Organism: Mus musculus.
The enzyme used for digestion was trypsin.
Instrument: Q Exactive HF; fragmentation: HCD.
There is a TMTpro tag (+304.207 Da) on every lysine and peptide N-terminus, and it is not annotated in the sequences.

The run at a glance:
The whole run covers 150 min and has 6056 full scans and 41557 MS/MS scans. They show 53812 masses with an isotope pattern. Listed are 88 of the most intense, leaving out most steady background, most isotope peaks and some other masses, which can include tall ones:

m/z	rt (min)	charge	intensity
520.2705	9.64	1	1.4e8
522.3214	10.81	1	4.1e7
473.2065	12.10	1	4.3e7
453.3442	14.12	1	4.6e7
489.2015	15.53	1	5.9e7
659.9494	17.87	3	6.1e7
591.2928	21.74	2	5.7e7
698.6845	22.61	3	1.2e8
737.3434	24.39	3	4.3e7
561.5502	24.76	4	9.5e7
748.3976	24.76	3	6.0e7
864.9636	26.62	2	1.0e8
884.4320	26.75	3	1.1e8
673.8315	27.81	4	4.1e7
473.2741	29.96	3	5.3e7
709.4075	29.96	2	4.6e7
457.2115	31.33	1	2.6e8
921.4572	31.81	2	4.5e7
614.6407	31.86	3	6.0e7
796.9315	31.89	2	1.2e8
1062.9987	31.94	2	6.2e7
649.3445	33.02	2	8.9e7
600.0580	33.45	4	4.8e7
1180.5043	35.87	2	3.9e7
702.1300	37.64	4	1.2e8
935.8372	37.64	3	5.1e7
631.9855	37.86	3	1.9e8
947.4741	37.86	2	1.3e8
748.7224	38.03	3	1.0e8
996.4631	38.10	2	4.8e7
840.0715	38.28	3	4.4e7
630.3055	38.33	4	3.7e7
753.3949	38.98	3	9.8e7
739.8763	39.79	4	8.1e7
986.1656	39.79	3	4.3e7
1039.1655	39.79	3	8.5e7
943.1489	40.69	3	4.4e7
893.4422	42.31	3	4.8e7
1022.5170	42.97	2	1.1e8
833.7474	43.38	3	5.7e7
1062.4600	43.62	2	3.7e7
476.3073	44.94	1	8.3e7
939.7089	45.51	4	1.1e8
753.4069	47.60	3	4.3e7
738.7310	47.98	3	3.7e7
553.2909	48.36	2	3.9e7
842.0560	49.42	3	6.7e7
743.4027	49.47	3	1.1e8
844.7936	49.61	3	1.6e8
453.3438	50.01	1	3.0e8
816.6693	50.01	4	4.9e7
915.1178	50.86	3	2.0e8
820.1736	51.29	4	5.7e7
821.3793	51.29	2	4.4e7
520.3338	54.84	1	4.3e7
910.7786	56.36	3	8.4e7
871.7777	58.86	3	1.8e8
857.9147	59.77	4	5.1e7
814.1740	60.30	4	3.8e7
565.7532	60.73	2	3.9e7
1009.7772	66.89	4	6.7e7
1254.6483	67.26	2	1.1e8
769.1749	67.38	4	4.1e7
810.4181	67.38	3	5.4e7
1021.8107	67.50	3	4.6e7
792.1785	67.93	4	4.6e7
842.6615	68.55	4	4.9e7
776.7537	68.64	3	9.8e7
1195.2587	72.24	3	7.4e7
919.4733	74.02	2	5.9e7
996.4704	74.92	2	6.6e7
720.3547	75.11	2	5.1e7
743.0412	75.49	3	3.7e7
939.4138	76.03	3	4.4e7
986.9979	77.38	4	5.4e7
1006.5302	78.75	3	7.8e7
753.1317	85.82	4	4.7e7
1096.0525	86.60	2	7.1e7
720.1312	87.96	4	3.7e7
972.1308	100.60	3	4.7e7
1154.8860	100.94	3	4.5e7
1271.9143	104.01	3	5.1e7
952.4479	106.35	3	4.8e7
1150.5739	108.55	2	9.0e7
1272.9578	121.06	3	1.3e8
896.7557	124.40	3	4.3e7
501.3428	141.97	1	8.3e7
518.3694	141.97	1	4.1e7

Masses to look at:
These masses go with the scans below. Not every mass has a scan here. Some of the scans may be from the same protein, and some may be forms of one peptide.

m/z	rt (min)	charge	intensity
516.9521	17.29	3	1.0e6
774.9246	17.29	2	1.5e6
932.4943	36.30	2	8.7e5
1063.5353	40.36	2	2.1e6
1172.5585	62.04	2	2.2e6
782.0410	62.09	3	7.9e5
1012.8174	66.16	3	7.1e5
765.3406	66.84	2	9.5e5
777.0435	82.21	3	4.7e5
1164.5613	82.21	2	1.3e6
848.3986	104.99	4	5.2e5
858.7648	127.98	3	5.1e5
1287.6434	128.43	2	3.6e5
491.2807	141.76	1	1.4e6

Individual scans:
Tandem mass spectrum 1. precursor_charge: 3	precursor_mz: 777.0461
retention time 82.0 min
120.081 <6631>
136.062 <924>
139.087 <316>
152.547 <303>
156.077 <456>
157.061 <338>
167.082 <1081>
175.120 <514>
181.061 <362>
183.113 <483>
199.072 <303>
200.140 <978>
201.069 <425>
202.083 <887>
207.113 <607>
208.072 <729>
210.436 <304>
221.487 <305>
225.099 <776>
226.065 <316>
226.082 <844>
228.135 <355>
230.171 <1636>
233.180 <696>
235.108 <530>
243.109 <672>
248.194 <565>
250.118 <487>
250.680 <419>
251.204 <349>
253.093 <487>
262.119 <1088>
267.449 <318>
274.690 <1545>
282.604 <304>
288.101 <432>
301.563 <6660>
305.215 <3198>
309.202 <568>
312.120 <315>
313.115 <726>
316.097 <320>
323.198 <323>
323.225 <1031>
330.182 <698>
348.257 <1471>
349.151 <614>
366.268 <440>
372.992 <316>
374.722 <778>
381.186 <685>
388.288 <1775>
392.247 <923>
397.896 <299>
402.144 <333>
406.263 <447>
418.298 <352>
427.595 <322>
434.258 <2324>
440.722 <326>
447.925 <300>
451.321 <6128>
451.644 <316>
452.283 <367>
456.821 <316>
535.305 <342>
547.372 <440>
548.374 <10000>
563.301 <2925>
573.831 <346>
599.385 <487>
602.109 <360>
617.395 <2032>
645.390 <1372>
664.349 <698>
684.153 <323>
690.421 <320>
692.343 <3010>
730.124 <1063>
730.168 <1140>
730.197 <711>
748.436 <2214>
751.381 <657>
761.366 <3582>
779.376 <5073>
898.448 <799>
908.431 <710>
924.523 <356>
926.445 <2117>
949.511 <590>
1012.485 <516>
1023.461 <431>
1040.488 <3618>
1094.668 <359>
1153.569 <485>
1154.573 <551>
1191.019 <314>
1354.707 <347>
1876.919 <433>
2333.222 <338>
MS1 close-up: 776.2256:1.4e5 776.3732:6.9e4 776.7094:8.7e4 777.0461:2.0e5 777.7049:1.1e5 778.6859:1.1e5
Best candidate: EEESFNIQNSMS(+79.97)PK with an M+1 precursor
Certainty: almost certain
From: Chondroitin sulfate proteoglycan 5 (Cspg5, Q71M36)
Assigned peaks:
m/z 120.081: imm F
m/z 200.140: internal-NI-CO
m/z 202.083: internal-NS
m/z 207.113: internal-SF-CO
m/z 228.135: internal-NI
m/z 235.108: internal-SF
m/z 243.109: internal-QN
m/z 262.119: internal-FN
m/z 274.690: y(2)++
m/z 305.215: cleaved tag
m/z 309.202: y(3)-H3PO4++
m/z 349.151: internal-SFN
m/z 374.722: y(4)-H3PO4++
m/z 406.263: a(1)
m/z 434.258: b(1)
m/z 451.321: y(1)
m/z 535.305: a(2)
m/z 548.374: y(2)
m/z 563.301: b(2)
m/z 617.395: y(3)-H3PO4
m/z 664.349: a(3)
m/z 692.343: b(3)
m/z 748.436: y(4)-H3PO4
m/z 751.381: a(4)
m/z 761.366: b(4)-H2O
m/z 779.376: b(4)
m/z 898.448: a(5)
m/z 908.431: b(5)-H2O
m/z 926.445: b(5)
m/z 949.511: y(6)-H3PO4
m/z 1023.461: b(6)-NH3
m/z 1040.488: b(6)
m/z 1153.569: b(7)
m/z 1154.573: b(7) isotope

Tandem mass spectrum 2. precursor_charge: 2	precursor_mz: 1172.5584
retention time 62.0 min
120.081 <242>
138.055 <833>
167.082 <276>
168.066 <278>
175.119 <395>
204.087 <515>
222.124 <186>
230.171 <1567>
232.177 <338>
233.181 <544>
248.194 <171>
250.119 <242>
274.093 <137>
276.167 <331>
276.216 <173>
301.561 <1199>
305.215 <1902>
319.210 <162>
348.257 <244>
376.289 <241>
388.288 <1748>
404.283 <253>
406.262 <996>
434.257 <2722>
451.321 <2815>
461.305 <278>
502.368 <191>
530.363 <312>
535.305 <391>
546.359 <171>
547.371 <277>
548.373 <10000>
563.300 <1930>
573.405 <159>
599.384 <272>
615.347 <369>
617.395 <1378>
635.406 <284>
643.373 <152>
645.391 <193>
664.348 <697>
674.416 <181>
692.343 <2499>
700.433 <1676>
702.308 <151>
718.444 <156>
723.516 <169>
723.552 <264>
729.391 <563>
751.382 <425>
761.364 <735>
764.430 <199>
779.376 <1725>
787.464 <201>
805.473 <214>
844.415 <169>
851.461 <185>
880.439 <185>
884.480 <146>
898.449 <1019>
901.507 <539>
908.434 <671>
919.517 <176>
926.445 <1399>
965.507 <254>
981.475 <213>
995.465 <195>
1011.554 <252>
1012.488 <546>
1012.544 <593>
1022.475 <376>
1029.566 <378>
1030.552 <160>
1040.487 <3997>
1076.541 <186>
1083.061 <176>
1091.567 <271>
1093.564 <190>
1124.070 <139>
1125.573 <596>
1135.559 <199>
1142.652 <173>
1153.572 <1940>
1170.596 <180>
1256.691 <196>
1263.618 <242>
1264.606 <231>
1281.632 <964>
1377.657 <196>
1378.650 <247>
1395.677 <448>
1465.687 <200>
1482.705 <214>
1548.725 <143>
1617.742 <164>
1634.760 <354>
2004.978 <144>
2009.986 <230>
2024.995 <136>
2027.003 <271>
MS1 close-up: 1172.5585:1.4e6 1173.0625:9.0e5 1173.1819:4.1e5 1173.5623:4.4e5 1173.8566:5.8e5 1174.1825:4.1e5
Best candidate: EEESFNIQNSM(+15.99)S(+79.97)PK
Certainty: almost certain
From: Chondroitin sulfate proteoglycan 5 (Cspg5, Q71M36)
Assigned peaks:
m/z 120.081: imm F
m/z 305.215: cleaved tag
m/z 406.262: a(1)
m/z 434.257: b(1)
m/z 451.321: y(1)
m/z 530.363: y(2)-H2O
m/z 535.305: a(2)
m/z 548.373: y(2)
m/z 563.300: b(2)
m/z 617.395: y(3)-H3PO4
m/z 664.348: a(3)
m/z 692.343: b(3)
m/z 751.382: a(4)
m/z 761.364: b(4)-H2O
m/z 764.430: y(4)-H3PO4
m/z 779.376: b(4)
m/z 851.461: y(5)-H3PO4
m/z 898.449: a(5)
m/z 908.434: b(5)-H2O
m/z 926.445: b(5)
m/z 965.507: y(6)-H3PO4
m/z 1012.488: a(6)
m/z 1022.475: b(6)-H2O
m/z 1040.487: b(6)
m/z 1093.564: y(7)-H3PO4
m/z 1125.573: a(7)
m/z 1135.559: b(7)-H2O
m/z 1153.572: b(7)
m/z 1263.618: b(8)-H2O
m/z 1264.606: b(8)-NH3
m/z 1281.632: b(8)
m/z 1377.657: b(9)-H2O
m/z 1378.650: b(9)-NH3
m/z 1395.677: b(9)
m/z 1465.687: b(10)-NH3
m/z 1482.705: b(10)
m/z 1634.760: y(11)-H2O

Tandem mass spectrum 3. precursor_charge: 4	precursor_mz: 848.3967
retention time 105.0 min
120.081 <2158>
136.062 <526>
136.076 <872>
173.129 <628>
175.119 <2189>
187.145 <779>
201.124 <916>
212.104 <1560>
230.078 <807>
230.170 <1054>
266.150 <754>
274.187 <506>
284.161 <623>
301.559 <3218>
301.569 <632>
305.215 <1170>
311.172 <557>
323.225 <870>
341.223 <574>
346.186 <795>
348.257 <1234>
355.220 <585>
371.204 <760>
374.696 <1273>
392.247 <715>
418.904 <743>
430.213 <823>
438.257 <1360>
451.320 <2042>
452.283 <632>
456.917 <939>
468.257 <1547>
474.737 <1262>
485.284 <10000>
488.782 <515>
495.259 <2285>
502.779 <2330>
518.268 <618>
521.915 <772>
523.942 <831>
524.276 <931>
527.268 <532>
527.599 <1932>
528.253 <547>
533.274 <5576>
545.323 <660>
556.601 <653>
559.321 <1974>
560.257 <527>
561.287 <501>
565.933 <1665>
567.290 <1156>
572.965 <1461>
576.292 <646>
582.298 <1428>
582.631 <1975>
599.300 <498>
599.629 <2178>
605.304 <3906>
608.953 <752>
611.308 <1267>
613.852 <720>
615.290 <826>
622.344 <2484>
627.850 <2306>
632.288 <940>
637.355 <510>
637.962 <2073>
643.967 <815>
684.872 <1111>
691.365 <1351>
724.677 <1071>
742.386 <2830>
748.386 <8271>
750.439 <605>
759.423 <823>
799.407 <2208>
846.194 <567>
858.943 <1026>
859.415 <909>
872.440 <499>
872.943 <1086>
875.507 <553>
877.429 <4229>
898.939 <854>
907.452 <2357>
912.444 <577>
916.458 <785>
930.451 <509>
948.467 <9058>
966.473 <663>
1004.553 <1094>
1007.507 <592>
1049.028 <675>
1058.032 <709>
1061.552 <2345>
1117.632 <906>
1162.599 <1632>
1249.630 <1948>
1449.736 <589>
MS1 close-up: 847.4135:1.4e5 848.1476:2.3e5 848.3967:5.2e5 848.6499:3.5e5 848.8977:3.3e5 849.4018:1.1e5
Best candidate: FRTPS(+79.97)ELHNDNFSLSTIAEGS(+79.97)HPNVR with an M+1 precursor
Certainty: more likely than not
Lower-ranked matches: FRT(+79.97)PSELHNDNFSLSTIAEGS(+79.97)HPNVR with an M+1 precursor - less likely
From: Chondroitin sulfate proteoglycan 5 (Cspg5, Q71M36)
Assigned peaks for the first candidate:
m/z 120.081: imm F
m/z 173.129: internal-SL-CO
m/z 175.119: y(1)
m/z 201.124: internal-SL
m/z 212.104: internal-PN
m/z 230.078: internal-ND
m/z 274.187: y(2)
m/z 305.215: cleaved tag
m/z 311.172: internal-PNV
m/z 346.186: y(6)-H3PO4++
m/z 355.220: b(3)++
m/z 371.204: y(3)-NH3
m/z 374.696: y(7)-H3PO4++
m/z 438.257: b(5)-H3PO4++
m/z 452.283: b(1)
m/z 468.257: y(4)-NH3
m/z 474.737: y(9)-H3PO4++
m/z 485.284: y(4)
m/z 502.779: b(6)-H3PO4++
m/z 559.321: b(7)-H3PO4++
m/z 565.933: b(11)+++
m/z 599.300: b(7)-H2O++
m/z 622.344: y(5)
m/z 627.850: b(8)-H3PO4++
m/z 643.967: b(13)+++
m/z 684.872: b(9)-H3PO4++
m/z 691.365: y(6)-H3PO4
m/z 742.386: b(10)-H3PO4++
m/z 748.386: y(7)-H3PO4
m/z 799.407: b(11)-H3PO4++
m/z 872.943: b(12)-H3PO4++
m/z 875.507: b(5)-H3PO4
m/z 877.429: y(8)-H3PO4
m/z 916.458: b(13)-H3PO4++
m/z 948.467: y(9)-H3PO4
m/z 1004.553: b(6)-H3PO4
m/z 1061.552: y(10)-H3PO4
m/z 1117.632: b(7)-H3PO4
m/z 1162.599: y(11)-H3PO4
m/z 1249.630: y(12)-H3PO4
m/z 1449.736: y(14)-H3PO4

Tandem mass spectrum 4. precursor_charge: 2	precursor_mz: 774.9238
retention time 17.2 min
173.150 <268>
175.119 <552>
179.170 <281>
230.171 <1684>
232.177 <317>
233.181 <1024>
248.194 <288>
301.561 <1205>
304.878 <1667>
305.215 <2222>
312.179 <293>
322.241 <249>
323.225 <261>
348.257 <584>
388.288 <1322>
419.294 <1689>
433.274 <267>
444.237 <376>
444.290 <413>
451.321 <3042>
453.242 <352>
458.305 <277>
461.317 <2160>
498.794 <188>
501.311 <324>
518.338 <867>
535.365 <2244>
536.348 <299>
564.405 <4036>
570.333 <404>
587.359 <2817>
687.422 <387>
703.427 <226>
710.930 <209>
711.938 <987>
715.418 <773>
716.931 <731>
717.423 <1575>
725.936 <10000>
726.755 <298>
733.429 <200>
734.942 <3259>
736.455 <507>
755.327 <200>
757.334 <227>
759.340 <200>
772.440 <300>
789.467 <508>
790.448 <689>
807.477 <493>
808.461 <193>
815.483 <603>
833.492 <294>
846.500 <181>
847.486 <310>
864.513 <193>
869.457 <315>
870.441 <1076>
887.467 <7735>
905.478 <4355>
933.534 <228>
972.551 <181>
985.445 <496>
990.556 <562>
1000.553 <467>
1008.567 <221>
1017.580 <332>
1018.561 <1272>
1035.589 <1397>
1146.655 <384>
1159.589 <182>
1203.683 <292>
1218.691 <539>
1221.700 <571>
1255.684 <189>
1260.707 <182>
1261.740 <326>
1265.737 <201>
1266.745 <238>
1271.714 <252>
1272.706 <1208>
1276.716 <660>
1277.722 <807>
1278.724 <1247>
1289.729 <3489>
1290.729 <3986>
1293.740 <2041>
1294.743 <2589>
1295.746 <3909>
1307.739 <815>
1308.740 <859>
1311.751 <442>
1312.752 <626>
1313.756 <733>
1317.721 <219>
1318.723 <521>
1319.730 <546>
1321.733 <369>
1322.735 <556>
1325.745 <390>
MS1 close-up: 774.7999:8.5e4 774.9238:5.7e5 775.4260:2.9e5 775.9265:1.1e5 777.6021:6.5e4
Best candidate: RGS(+79.97)QGDIK
Certainty: almost certain
From: PDZ and LIM domain protein 5 (Pdlim5, Q8CI51)
Assigned peaks:
m/z 305.215: cleaved tag
m/z 444.237: b(6)-H3PO4++
m/z 451.321: y(1)
m/z 461.317: b(1)
m/z 501.311: b(2)-NH3
m/z 518.338: b(2)
m/z 564.405: y(2)
m/z 587.359: b(3)-H3PO4
m/z 715.418: b(4)-H3PO4
m/z 725.936: prec-H3PO4++
m/z 736.455: y(4)
m/z 772.440: b(5)-H3PO4
m/z 846.500: y(5)-H2O
m/z 847.486: y(5)-NH3
m/z 864.513: y(5)
m/z 887.467: b(6)-H3PO4
m/z 933.534: y(6)-H3PO4
m/z 985.445: b(6)
m/z 990.556: y(7)-H3PO4
m/z 1000.553: b(7)-H3PO4

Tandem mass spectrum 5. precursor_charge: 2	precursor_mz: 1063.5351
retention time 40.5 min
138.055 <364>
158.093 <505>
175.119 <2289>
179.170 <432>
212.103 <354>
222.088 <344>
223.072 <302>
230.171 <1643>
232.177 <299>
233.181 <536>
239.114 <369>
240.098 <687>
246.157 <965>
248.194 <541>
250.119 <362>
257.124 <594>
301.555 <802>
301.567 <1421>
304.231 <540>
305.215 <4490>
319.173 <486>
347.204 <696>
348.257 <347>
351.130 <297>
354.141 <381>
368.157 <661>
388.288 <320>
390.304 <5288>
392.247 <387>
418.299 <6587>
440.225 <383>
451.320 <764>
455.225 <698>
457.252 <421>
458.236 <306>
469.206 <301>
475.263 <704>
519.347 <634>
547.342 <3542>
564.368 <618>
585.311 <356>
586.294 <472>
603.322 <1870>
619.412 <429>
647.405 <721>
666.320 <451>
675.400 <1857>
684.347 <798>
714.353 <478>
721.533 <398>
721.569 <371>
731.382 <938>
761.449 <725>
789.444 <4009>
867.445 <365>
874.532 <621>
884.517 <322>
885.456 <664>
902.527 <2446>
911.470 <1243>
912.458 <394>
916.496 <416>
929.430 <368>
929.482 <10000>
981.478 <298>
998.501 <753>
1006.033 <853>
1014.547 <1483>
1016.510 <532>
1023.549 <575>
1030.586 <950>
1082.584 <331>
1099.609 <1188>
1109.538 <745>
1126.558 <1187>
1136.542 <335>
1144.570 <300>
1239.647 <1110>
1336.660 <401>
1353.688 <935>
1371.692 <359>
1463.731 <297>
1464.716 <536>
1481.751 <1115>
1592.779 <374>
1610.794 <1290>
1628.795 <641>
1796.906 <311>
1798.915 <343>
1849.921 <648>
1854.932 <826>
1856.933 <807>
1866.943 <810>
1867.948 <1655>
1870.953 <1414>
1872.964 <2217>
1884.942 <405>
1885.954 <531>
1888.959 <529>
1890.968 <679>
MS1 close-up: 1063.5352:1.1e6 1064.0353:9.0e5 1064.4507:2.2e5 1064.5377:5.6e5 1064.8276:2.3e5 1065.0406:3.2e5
Best candidate: IEQNLQS(+79.97)PTQQQTAR
Certainty: almost certain
From: Serine/threonine-protein kinase (Ulk1, Q6PB82)
Assigned peaks:
m/z 158.093: y(1)-NH3
m/z 175.119: y(1)
m/z 246.157: y(2)
m/z 257.124: internal-QQ
m/z 305.215: cleaved tag
m/z 347.204: y(3)
m/z 390.304: a(1)
m/z 418.299: b(1)
m/z 455.225: internal-PTQQ
m/z 457.252: y(4)-H2O
m/z 458.236: y(4)-NH3
m/z 475.263: y(4)
m/z 519.347: a(2)
m/z 547.342: b(2)
m/z 585.311: y(5)-H2O
m/z 586.294: y(5)-NH3
m/z 603.322: y(5)
m/z 647.405: a(3)
m/z 675.400: b(3)
m/z 714.353: y(6)-NH3
m/z 731.382: y(6)
m/z 761.449: a(4)
m/z 789.444: b(4)
m/z 874.532: a(5)
m/z 884.517: b(5)-H2O
m/z 902.527: b(5)
m/z 911.470: y(8)-H2O
m/z 912.458: y(8)-NH3
m/z 929.482: y(8)
m/z 998.501: y(9)-H3PO4
m/z 1014.547: prec-H3PO4++
m/z 1030.586: b(6)
m/z 1099.609: b(7)-H3PO4
m/z 1126.558: y(10)-H3PO4
m/z 1239.647: y(11)-H3PO4
m/z 1353.688: y(12)-H3PO4
m/z 1481.751: y(13)-H3PO4
m/z 1610.794: y(14)-H3PO4

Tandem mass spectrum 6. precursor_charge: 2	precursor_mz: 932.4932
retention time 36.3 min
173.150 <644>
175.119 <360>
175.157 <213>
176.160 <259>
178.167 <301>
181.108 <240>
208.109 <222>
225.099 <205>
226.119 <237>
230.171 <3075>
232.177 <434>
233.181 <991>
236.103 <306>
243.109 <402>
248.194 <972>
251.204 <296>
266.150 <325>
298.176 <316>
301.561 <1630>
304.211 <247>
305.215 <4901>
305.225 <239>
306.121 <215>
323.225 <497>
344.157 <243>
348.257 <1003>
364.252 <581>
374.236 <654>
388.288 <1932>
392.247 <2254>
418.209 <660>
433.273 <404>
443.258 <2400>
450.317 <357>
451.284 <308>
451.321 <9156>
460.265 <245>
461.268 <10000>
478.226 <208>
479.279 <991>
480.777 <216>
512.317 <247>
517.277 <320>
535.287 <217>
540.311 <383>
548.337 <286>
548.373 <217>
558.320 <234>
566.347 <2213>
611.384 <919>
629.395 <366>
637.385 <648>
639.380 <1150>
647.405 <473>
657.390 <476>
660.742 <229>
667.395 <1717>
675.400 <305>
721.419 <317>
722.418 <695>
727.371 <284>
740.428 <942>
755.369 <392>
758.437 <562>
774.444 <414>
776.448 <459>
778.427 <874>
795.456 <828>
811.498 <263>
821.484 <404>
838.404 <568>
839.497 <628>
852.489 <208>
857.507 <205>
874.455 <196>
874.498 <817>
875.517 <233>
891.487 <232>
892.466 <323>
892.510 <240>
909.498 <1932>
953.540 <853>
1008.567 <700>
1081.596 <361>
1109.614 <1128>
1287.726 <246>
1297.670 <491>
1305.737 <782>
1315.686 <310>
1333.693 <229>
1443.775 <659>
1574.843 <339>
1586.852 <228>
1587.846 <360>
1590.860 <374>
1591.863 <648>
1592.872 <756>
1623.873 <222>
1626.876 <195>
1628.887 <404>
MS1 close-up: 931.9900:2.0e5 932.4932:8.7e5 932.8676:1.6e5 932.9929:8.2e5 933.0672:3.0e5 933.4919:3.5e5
Best candidate: SS(+79.97)PVTVNQTDK
Certainty: almost certain
From: Neuron navigator 3 (Nav3, Q80TN7)
Assigned peaks:
m/z 243.109: internal-NQ
m/z 298.176: internal-PVT
m/z 305.215: cleaved tag
m/z 344.157: internal-NQT
m/z 364.252: a(1)
m/z 392.247: b(1)
m/z 451.321: y(1)
m/z 461.268: b(2)-H3PO4
m/z 548.337: y(2)-H2O
m/z 558.320: b(3)-H3PO4
m/z 566.347: y(2)
m/z 657.390: b(4)-H3PO4
m/z 667.395: y(3)
m/z 727.371: a(4)
m/z 755.369: b(4)
m/z 758.437: b(5)-H3PO4
m/z 778.427: y(4)-NH3
m/z 795.456: y(4)
m/z 838.404: b(5)-H2O
m/z 857.507: b(6)-H3PO4
m/z 891.487: y(5)-H2O
m/z 892.466: y(5)-NH3
m/z 909.498: y(5)
m/z 1008.567: y(6)
m/z 1109.614: y(7)
m/z 1287.726: y(9)-H2O
m/z 1305.737: y(9)
m/z 1315.686: b(10)-H3PO4

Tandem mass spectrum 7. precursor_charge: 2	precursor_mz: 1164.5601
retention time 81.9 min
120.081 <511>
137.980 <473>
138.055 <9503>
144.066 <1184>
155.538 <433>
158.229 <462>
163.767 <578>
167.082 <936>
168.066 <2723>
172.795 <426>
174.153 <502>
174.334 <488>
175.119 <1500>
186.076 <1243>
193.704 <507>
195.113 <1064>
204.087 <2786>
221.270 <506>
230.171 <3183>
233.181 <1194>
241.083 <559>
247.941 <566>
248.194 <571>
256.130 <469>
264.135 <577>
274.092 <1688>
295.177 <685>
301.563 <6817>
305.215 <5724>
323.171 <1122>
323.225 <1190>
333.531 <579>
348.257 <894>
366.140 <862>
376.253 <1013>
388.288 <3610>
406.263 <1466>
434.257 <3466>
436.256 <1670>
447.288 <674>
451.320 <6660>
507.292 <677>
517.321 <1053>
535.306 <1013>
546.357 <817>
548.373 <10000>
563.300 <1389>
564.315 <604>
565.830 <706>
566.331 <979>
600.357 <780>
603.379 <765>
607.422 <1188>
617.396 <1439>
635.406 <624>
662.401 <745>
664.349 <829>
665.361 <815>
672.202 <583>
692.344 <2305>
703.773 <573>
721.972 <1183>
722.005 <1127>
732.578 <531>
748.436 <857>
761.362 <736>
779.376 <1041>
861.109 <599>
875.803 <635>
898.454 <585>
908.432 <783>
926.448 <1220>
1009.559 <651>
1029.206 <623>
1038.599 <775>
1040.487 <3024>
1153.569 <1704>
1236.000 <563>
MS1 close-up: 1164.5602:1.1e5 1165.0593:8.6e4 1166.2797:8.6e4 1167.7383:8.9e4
Against scan 2, the neutral mass is about 16.00 Da lighter. Recurring here: that scan's b(2), b(3), b(4), b(5), b(6), b(7), y(1) and y(2).
Best candidate: EEESFNIQNSMS(+79.97)PK
Certainty: more likely than not
Lower-ranked matches: EEESFNIQNS(+79.97)MSPK - less likely
From: Chondroitin sulfate proteoglycan 5 (Cspg5, Q71M36)
Assigned peaks for the first candidate:
m/z 120.081: imm F
m/z 305.215: cleaved tag
m/z 406.263: a(1)
m/z 434.257: b(1)
m/z 451.320: y(1)
m/z 535.306: a(2)
m/z 548.373: y(2)
m/z 563.300: b(2)
m/z 617.396: y(3)-H3PO4
m/z 664.349: a(3)
m/z 692.344: b(3)
m/z 748.436: y(4)-H3PO4
m/z 761.362: b(4)-H2O
m/z 779.376: b(4)
m/z 898.454: a(5)
m/z 908.432: b(5)-H2O
m/z 926.448: b(5)
m/z 1040.487: b(6)
m/z 1153.569: b(7)

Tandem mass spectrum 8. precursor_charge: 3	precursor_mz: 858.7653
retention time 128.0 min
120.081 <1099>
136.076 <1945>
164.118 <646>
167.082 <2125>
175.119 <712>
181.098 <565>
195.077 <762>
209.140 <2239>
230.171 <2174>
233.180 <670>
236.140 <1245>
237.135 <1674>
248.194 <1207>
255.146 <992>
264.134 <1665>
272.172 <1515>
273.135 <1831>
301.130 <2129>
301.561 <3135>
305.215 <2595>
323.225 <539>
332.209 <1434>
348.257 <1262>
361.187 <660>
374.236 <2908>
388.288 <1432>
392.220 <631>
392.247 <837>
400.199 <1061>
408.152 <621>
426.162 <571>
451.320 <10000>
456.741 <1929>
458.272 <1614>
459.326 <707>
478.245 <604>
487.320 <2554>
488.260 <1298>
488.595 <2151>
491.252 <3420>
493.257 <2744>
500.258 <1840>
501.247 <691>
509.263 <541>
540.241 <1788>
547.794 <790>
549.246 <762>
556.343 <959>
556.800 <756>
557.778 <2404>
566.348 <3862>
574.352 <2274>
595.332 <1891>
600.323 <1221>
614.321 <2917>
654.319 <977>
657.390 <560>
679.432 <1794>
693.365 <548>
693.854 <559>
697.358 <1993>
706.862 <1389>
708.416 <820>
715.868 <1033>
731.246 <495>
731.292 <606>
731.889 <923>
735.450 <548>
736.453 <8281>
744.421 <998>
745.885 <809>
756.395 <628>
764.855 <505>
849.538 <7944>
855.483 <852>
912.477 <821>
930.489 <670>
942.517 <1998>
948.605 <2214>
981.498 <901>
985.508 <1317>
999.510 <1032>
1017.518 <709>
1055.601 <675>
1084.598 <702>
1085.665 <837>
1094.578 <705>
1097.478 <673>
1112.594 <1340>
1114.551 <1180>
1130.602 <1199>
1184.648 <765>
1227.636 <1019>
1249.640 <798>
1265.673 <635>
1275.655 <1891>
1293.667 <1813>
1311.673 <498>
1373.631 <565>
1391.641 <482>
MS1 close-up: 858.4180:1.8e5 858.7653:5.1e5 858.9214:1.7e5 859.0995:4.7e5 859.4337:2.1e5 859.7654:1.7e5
Best candidate: S(+79.97)LSTS(+79.97)GESLYHVLGLDK
Certainty: less likely
Lower-ranked matches: SLS(+79.97)TS(+79.97)GESLYHVLGLDK - less likely; SLS(+79.97)TSGES(+79.97)LYHVLGLDK - less likely; S(+79.97)LST(+79.97)SGESLYHVLGLDK - less likely
From: DnaJ homolog subfamily C member 5 (Dnajc5, P60904), if the peptide is right
Assigned peaks for the first candidate:
m/z 136.076: imm Y
m/z 305.215: cleaved tag
m/z 400.199: internal-YHV
m/z 451.320: y(1)
m/z 487.320: b(2)-H3PO4
m/z 501.247: internal-SLYH
m/z 566.348: y(2)
m/z 574.352: b(3)-H3PO4
m/z 654.319: b(3)-H2O
m/z 679.432: y(3)
m/z 736.453: y(4)
m/z 764.855: b(11)-H3PO4++
m/z 849.538: y(5)
m/z 948.605: y(6)
m/z 1085.665: y(7)
m/z 1391.641: b(10)-H3PO4

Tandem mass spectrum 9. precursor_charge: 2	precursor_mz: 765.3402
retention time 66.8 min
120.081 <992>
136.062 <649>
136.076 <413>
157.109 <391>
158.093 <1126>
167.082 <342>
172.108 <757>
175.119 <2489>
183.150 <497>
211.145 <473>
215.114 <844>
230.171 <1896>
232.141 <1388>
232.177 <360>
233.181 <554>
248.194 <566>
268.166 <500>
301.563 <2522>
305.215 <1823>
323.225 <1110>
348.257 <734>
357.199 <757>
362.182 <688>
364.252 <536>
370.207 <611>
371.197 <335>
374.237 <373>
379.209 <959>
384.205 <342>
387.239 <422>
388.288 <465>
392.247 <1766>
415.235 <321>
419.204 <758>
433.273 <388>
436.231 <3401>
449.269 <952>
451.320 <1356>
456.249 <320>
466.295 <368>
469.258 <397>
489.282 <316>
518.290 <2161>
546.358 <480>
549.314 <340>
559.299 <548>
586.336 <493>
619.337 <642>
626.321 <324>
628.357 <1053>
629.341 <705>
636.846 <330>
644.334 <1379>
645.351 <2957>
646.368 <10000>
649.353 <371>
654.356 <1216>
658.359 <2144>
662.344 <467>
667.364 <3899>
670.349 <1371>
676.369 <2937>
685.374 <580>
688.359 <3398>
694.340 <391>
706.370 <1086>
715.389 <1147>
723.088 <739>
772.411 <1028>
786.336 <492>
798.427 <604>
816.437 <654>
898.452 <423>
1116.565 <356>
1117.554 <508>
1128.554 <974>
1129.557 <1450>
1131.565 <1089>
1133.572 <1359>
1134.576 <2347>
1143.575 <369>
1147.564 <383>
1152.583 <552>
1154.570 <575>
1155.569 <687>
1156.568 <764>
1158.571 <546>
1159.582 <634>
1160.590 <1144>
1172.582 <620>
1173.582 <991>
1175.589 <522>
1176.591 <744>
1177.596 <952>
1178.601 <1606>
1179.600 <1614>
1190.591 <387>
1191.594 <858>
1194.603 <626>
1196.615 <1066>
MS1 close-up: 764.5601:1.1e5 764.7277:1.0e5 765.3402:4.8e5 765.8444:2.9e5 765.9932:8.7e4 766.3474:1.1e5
Best candidate: SGS(+79.97)TS(+79.97)PLGFGR
Certainty: almost certain
From: Serine/threonine-protein kinase (Ulk1, Q6PB82)
Assigned peaks:
m/z 120.081: imm F
m/z 157.109: y(1)-H2O
m/z 158.093: y(1)-NH3
m/z 175.119: y(1)
m/z 215.114: y(2)-NH3
m/z 232.141: y(2)
m/z 268.166: internal-PLG
m/z 305.215: cleaved tag
m/z 362.182: y(3)-NH3
m/z 364.252: a(1)
m/z 379.209: y(3)
m/z 392.247: b(1)
m/z 415.235: internal-PLGF
m/z 419.204: y(4)-NH3
m/z 436.231: y(4)
m/z 449.269: b(2)
m/z 518.290: b(3)-H3PO4
m/z 549.314: y(5)
m/z 619.337: b(4)-H3PO4
m/z 629.341: y(6)-NH3
m/z 646.368: y(6)
m/z 715.389: y(7)-H3PO4
m/z 786.336: b(5)-H3PO4
m/z 816.437: y(8)-H3PO4

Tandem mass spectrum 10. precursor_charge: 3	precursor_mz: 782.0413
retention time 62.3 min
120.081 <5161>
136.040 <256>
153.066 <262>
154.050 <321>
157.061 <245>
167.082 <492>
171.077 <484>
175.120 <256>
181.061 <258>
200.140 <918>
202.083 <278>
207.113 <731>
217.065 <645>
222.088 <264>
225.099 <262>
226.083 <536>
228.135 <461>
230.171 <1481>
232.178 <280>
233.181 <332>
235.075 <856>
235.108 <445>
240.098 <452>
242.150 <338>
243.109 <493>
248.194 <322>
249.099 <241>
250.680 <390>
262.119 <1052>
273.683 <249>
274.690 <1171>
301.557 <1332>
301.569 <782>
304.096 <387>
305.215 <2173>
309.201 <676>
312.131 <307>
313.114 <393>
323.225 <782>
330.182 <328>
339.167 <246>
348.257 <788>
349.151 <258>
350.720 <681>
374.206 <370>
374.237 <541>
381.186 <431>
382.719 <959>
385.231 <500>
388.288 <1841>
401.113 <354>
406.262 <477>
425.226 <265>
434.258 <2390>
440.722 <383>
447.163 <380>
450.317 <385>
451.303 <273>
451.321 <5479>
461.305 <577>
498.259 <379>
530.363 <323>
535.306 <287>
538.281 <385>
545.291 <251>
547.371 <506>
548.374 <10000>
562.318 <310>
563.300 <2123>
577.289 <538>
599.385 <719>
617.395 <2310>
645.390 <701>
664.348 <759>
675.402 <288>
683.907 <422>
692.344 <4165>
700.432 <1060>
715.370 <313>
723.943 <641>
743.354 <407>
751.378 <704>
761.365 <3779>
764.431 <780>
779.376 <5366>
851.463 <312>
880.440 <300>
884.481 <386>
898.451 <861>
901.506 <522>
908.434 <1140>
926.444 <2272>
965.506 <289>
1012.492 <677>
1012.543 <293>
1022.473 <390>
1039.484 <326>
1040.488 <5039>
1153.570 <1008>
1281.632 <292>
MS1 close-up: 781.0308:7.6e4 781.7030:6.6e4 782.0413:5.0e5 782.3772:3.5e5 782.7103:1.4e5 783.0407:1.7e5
The same neutral mass as scan 2, in a different charge state and at about the same time. The peaks in common include that scan's b(3), b(4), b(5), b(6), b(7), b(8), y(1) and y(2).
Best candidate: EEESFNIQNSM(+15.99)S(+79.97)PK
Certainty: almost certain
From: Chondroitin sulfate proteoglycan 5 (Cspg5, Q71M36)
Assigned peaks:
m/z 120.081: imm F
m/z 200.140: internal-NI-CO
m/z 202.083: internal-NS
m/z 207.113: internal-SF-CO
m/z 217.065: internal-SM(+15.99)-H2O
m/z 228.135: internal-NI
m/z 235.075: internal-SM(+15.99)
m/z 235.108: internal-SF
m/z 242.150: internal-IQ
m/z 243.109: internal-QN
m/z 262.119: internal-FN
m/z 274.690: y(2)++
m/z 305.215: cleaved tag
m/z 309.201: y(3)-H3PO4++
m/z 349.151: internal-SFN
m/z 382.719: y(4)-H3PO4++
m/z 406.262: a(1)
m/z 434.258: b(1)
m/z 451.321: y(1)
m/z 530.363: y(2)-H2O
m/z 535.306: a(2)
m/z 545.291: b(2)-H2O
m/z 548.374: y(2)
m/z 563.300: b(2)
m/z 617.395: y(3)-H3PO4
m/z 664.348: a(3)
m/z 692.344: b(3)
m/z 715.370: y(3)
m/z 751.378: a(4)
m/z 761.365: b(4)-H2O
m/z 764.431: y(4)-H3PO4
m/z 779.376: b(4)
m/z 851.463: y(5)-H3PO4
m/z 898.451: a(5)
m/z 908.434: b(5)-H2O
m/z 926.444: b(5)
m/z 965.506: y(6)-H3PO4
m/z 1012.492: a(6)
m/z 1022.473: b(6)-H2O
m/z 1040.488: b(6)
m/z 1153.570: b(7)
m/z 1281.632: b(8)

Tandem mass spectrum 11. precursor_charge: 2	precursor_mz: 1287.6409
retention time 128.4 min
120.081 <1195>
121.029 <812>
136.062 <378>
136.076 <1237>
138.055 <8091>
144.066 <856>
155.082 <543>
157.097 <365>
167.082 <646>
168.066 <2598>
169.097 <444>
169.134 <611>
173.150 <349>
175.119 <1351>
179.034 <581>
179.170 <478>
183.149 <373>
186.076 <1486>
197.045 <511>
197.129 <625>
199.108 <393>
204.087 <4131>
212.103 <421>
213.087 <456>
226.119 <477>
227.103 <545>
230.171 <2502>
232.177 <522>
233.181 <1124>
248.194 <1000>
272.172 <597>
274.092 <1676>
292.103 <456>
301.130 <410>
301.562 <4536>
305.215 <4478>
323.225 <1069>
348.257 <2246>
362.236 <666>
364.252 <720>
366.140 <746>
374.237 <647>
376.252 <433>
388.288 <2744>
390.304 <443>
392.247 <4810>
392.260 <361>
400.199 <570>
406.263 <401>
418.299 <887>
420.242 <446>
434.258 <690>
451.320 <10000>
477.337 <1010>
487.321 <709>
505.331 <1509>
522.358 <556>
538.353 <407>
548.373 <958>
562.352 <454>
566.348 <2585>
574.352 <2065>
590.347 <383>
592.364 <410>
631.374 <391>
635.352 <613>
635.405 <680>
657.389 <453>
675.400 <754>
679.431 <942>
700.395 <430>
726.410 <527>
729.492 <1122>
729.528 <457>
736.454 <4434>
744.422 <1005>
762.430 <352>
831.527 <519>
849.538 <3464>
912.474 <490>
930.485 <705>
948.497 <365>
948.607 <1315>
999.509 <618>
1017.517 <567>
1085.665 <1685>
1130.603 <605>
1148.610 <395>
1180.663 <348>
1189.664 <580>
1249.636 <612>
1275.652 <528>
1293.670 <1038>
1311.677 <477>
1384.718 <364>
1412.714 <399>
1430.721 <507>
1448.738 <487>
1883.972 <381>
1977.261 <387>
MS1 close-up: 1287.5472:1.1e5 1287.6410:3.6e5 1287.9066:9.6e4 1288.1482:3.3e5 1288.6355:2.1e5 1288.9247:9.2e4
Best candidate: SLST(+79.97)SGESLY(+79.97)HVLGLDK
Certainty: about even
Lower-ranked matches: SLSTS(+79.97)GESLY(+79.97)HVLGLDK - less likely; SLS(+79.97)TSGESLY(+79.97)HVLGLDK - less likely
From: DnaJ homolog subfamily C member 5 (Dnajc5, P60904)
Assigned peaks for the first candidate:
m/z 136.076: imm Y
m/z 305.215: cleaved tag
m/z 364.252: a(1)
m/z 392.247: b(1)
m/z 451.320: y(1)
m/z 477.337: a(2)
m/z 487.321: b(2)-H2O
m/z 505.331: b(2)
m/z 566.348: y(2)
m/z 574.352: b(3)-H2O
m/z 592.364: b(3)
m/z 675.400: b(4)-H3PO4
m/z 679.431: y(3)
m/z 736.454: y(4)
m/z 762.430: b(5)-H3PO4
m/z 831.527: y(5)-H2O
m/z 849.538: y(5)
m/z 948.497: b(7)-H3PO4
m/z 948.607: y(6)
m/z 1085.665: y(7)
m/z 1148.610: b(9)-H3PO4
m/z 1311.677: y(8)-NH3

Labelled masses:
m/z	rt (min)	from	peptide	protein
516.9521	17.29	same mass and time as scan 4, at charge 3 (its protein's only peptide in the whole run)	RGS(+79.97)QGDIK	Pdlim5 (rests on one peptide)
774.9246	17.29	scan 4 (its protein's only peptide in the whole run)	RGS(+79.97)QGDIK	Pdlim5 (rests on one peptide)
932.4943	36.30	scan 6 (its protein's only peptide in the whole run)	SS(+79.97)PVTVNQTDK	Nav3 (rests on one peptide)
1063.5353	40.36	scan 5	IEQNLQS(+79.97)PTQQQTAR	Ulk1
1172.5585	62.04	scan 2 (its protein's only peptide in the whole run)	EEESFNIQNSM(+15.99)S(+79.97)PK	Cspg5 (rests on one peptide)
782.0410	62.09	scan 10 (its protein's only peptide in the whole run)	EEESFNIQNSM(+15.99)S(+79.97)PK	Cspg5 (rests on one peptide)
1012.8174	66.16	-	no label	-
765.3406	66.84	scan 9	SGS(+79.97)TS(+79.97)PLGFGR	Ulk1
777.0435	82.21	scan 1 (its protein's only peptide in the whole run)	EEESFNIQNSMS(+79.97)PK with an M+1 precursor	Cspg5 (rests on one peptide)
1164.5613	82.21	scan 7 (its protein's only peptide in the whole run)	EEESFNIQNSMS(+79.97)PK (site uncertain)	Cspg5 (rests on one peptide)
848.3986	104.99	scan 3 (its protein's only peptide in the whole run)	FRTPS(+79.97)ELHNDNFSLSTIAEGS(+79.97)HPNVR with an M+1 precursor (site uncertain)	Cspg5 (rests on one peptide)
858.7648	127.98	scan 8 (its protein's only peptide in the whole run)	S(+79.97)LSTS(+79.97)GESLYHVLGLDK (only a guess)	Dnajc5, if the peptide is right (rests on one peptide)
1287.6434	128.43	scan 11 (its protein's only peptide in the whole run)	SLST(+79.97)SGESLY(+79.97)HVLGLDK (site uncertain)	Dnajc5 (rests on one peptide)
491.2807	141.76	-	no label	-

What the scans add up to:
- Scans 1, 2, 3, 7 and 10: 2 peptides of Chondroitin sulfate proteoglycan 5 (Cspg5, Q71M36). These scans cover residues 463-488 and 532-545 of its 566 residues.
- Scans 5 and 9: 2 peptides of Serine/threonine-protein kinase (Ulk1, Q6PB82). These scans cover residues 444-458 and 465-475 of its 1057 residues.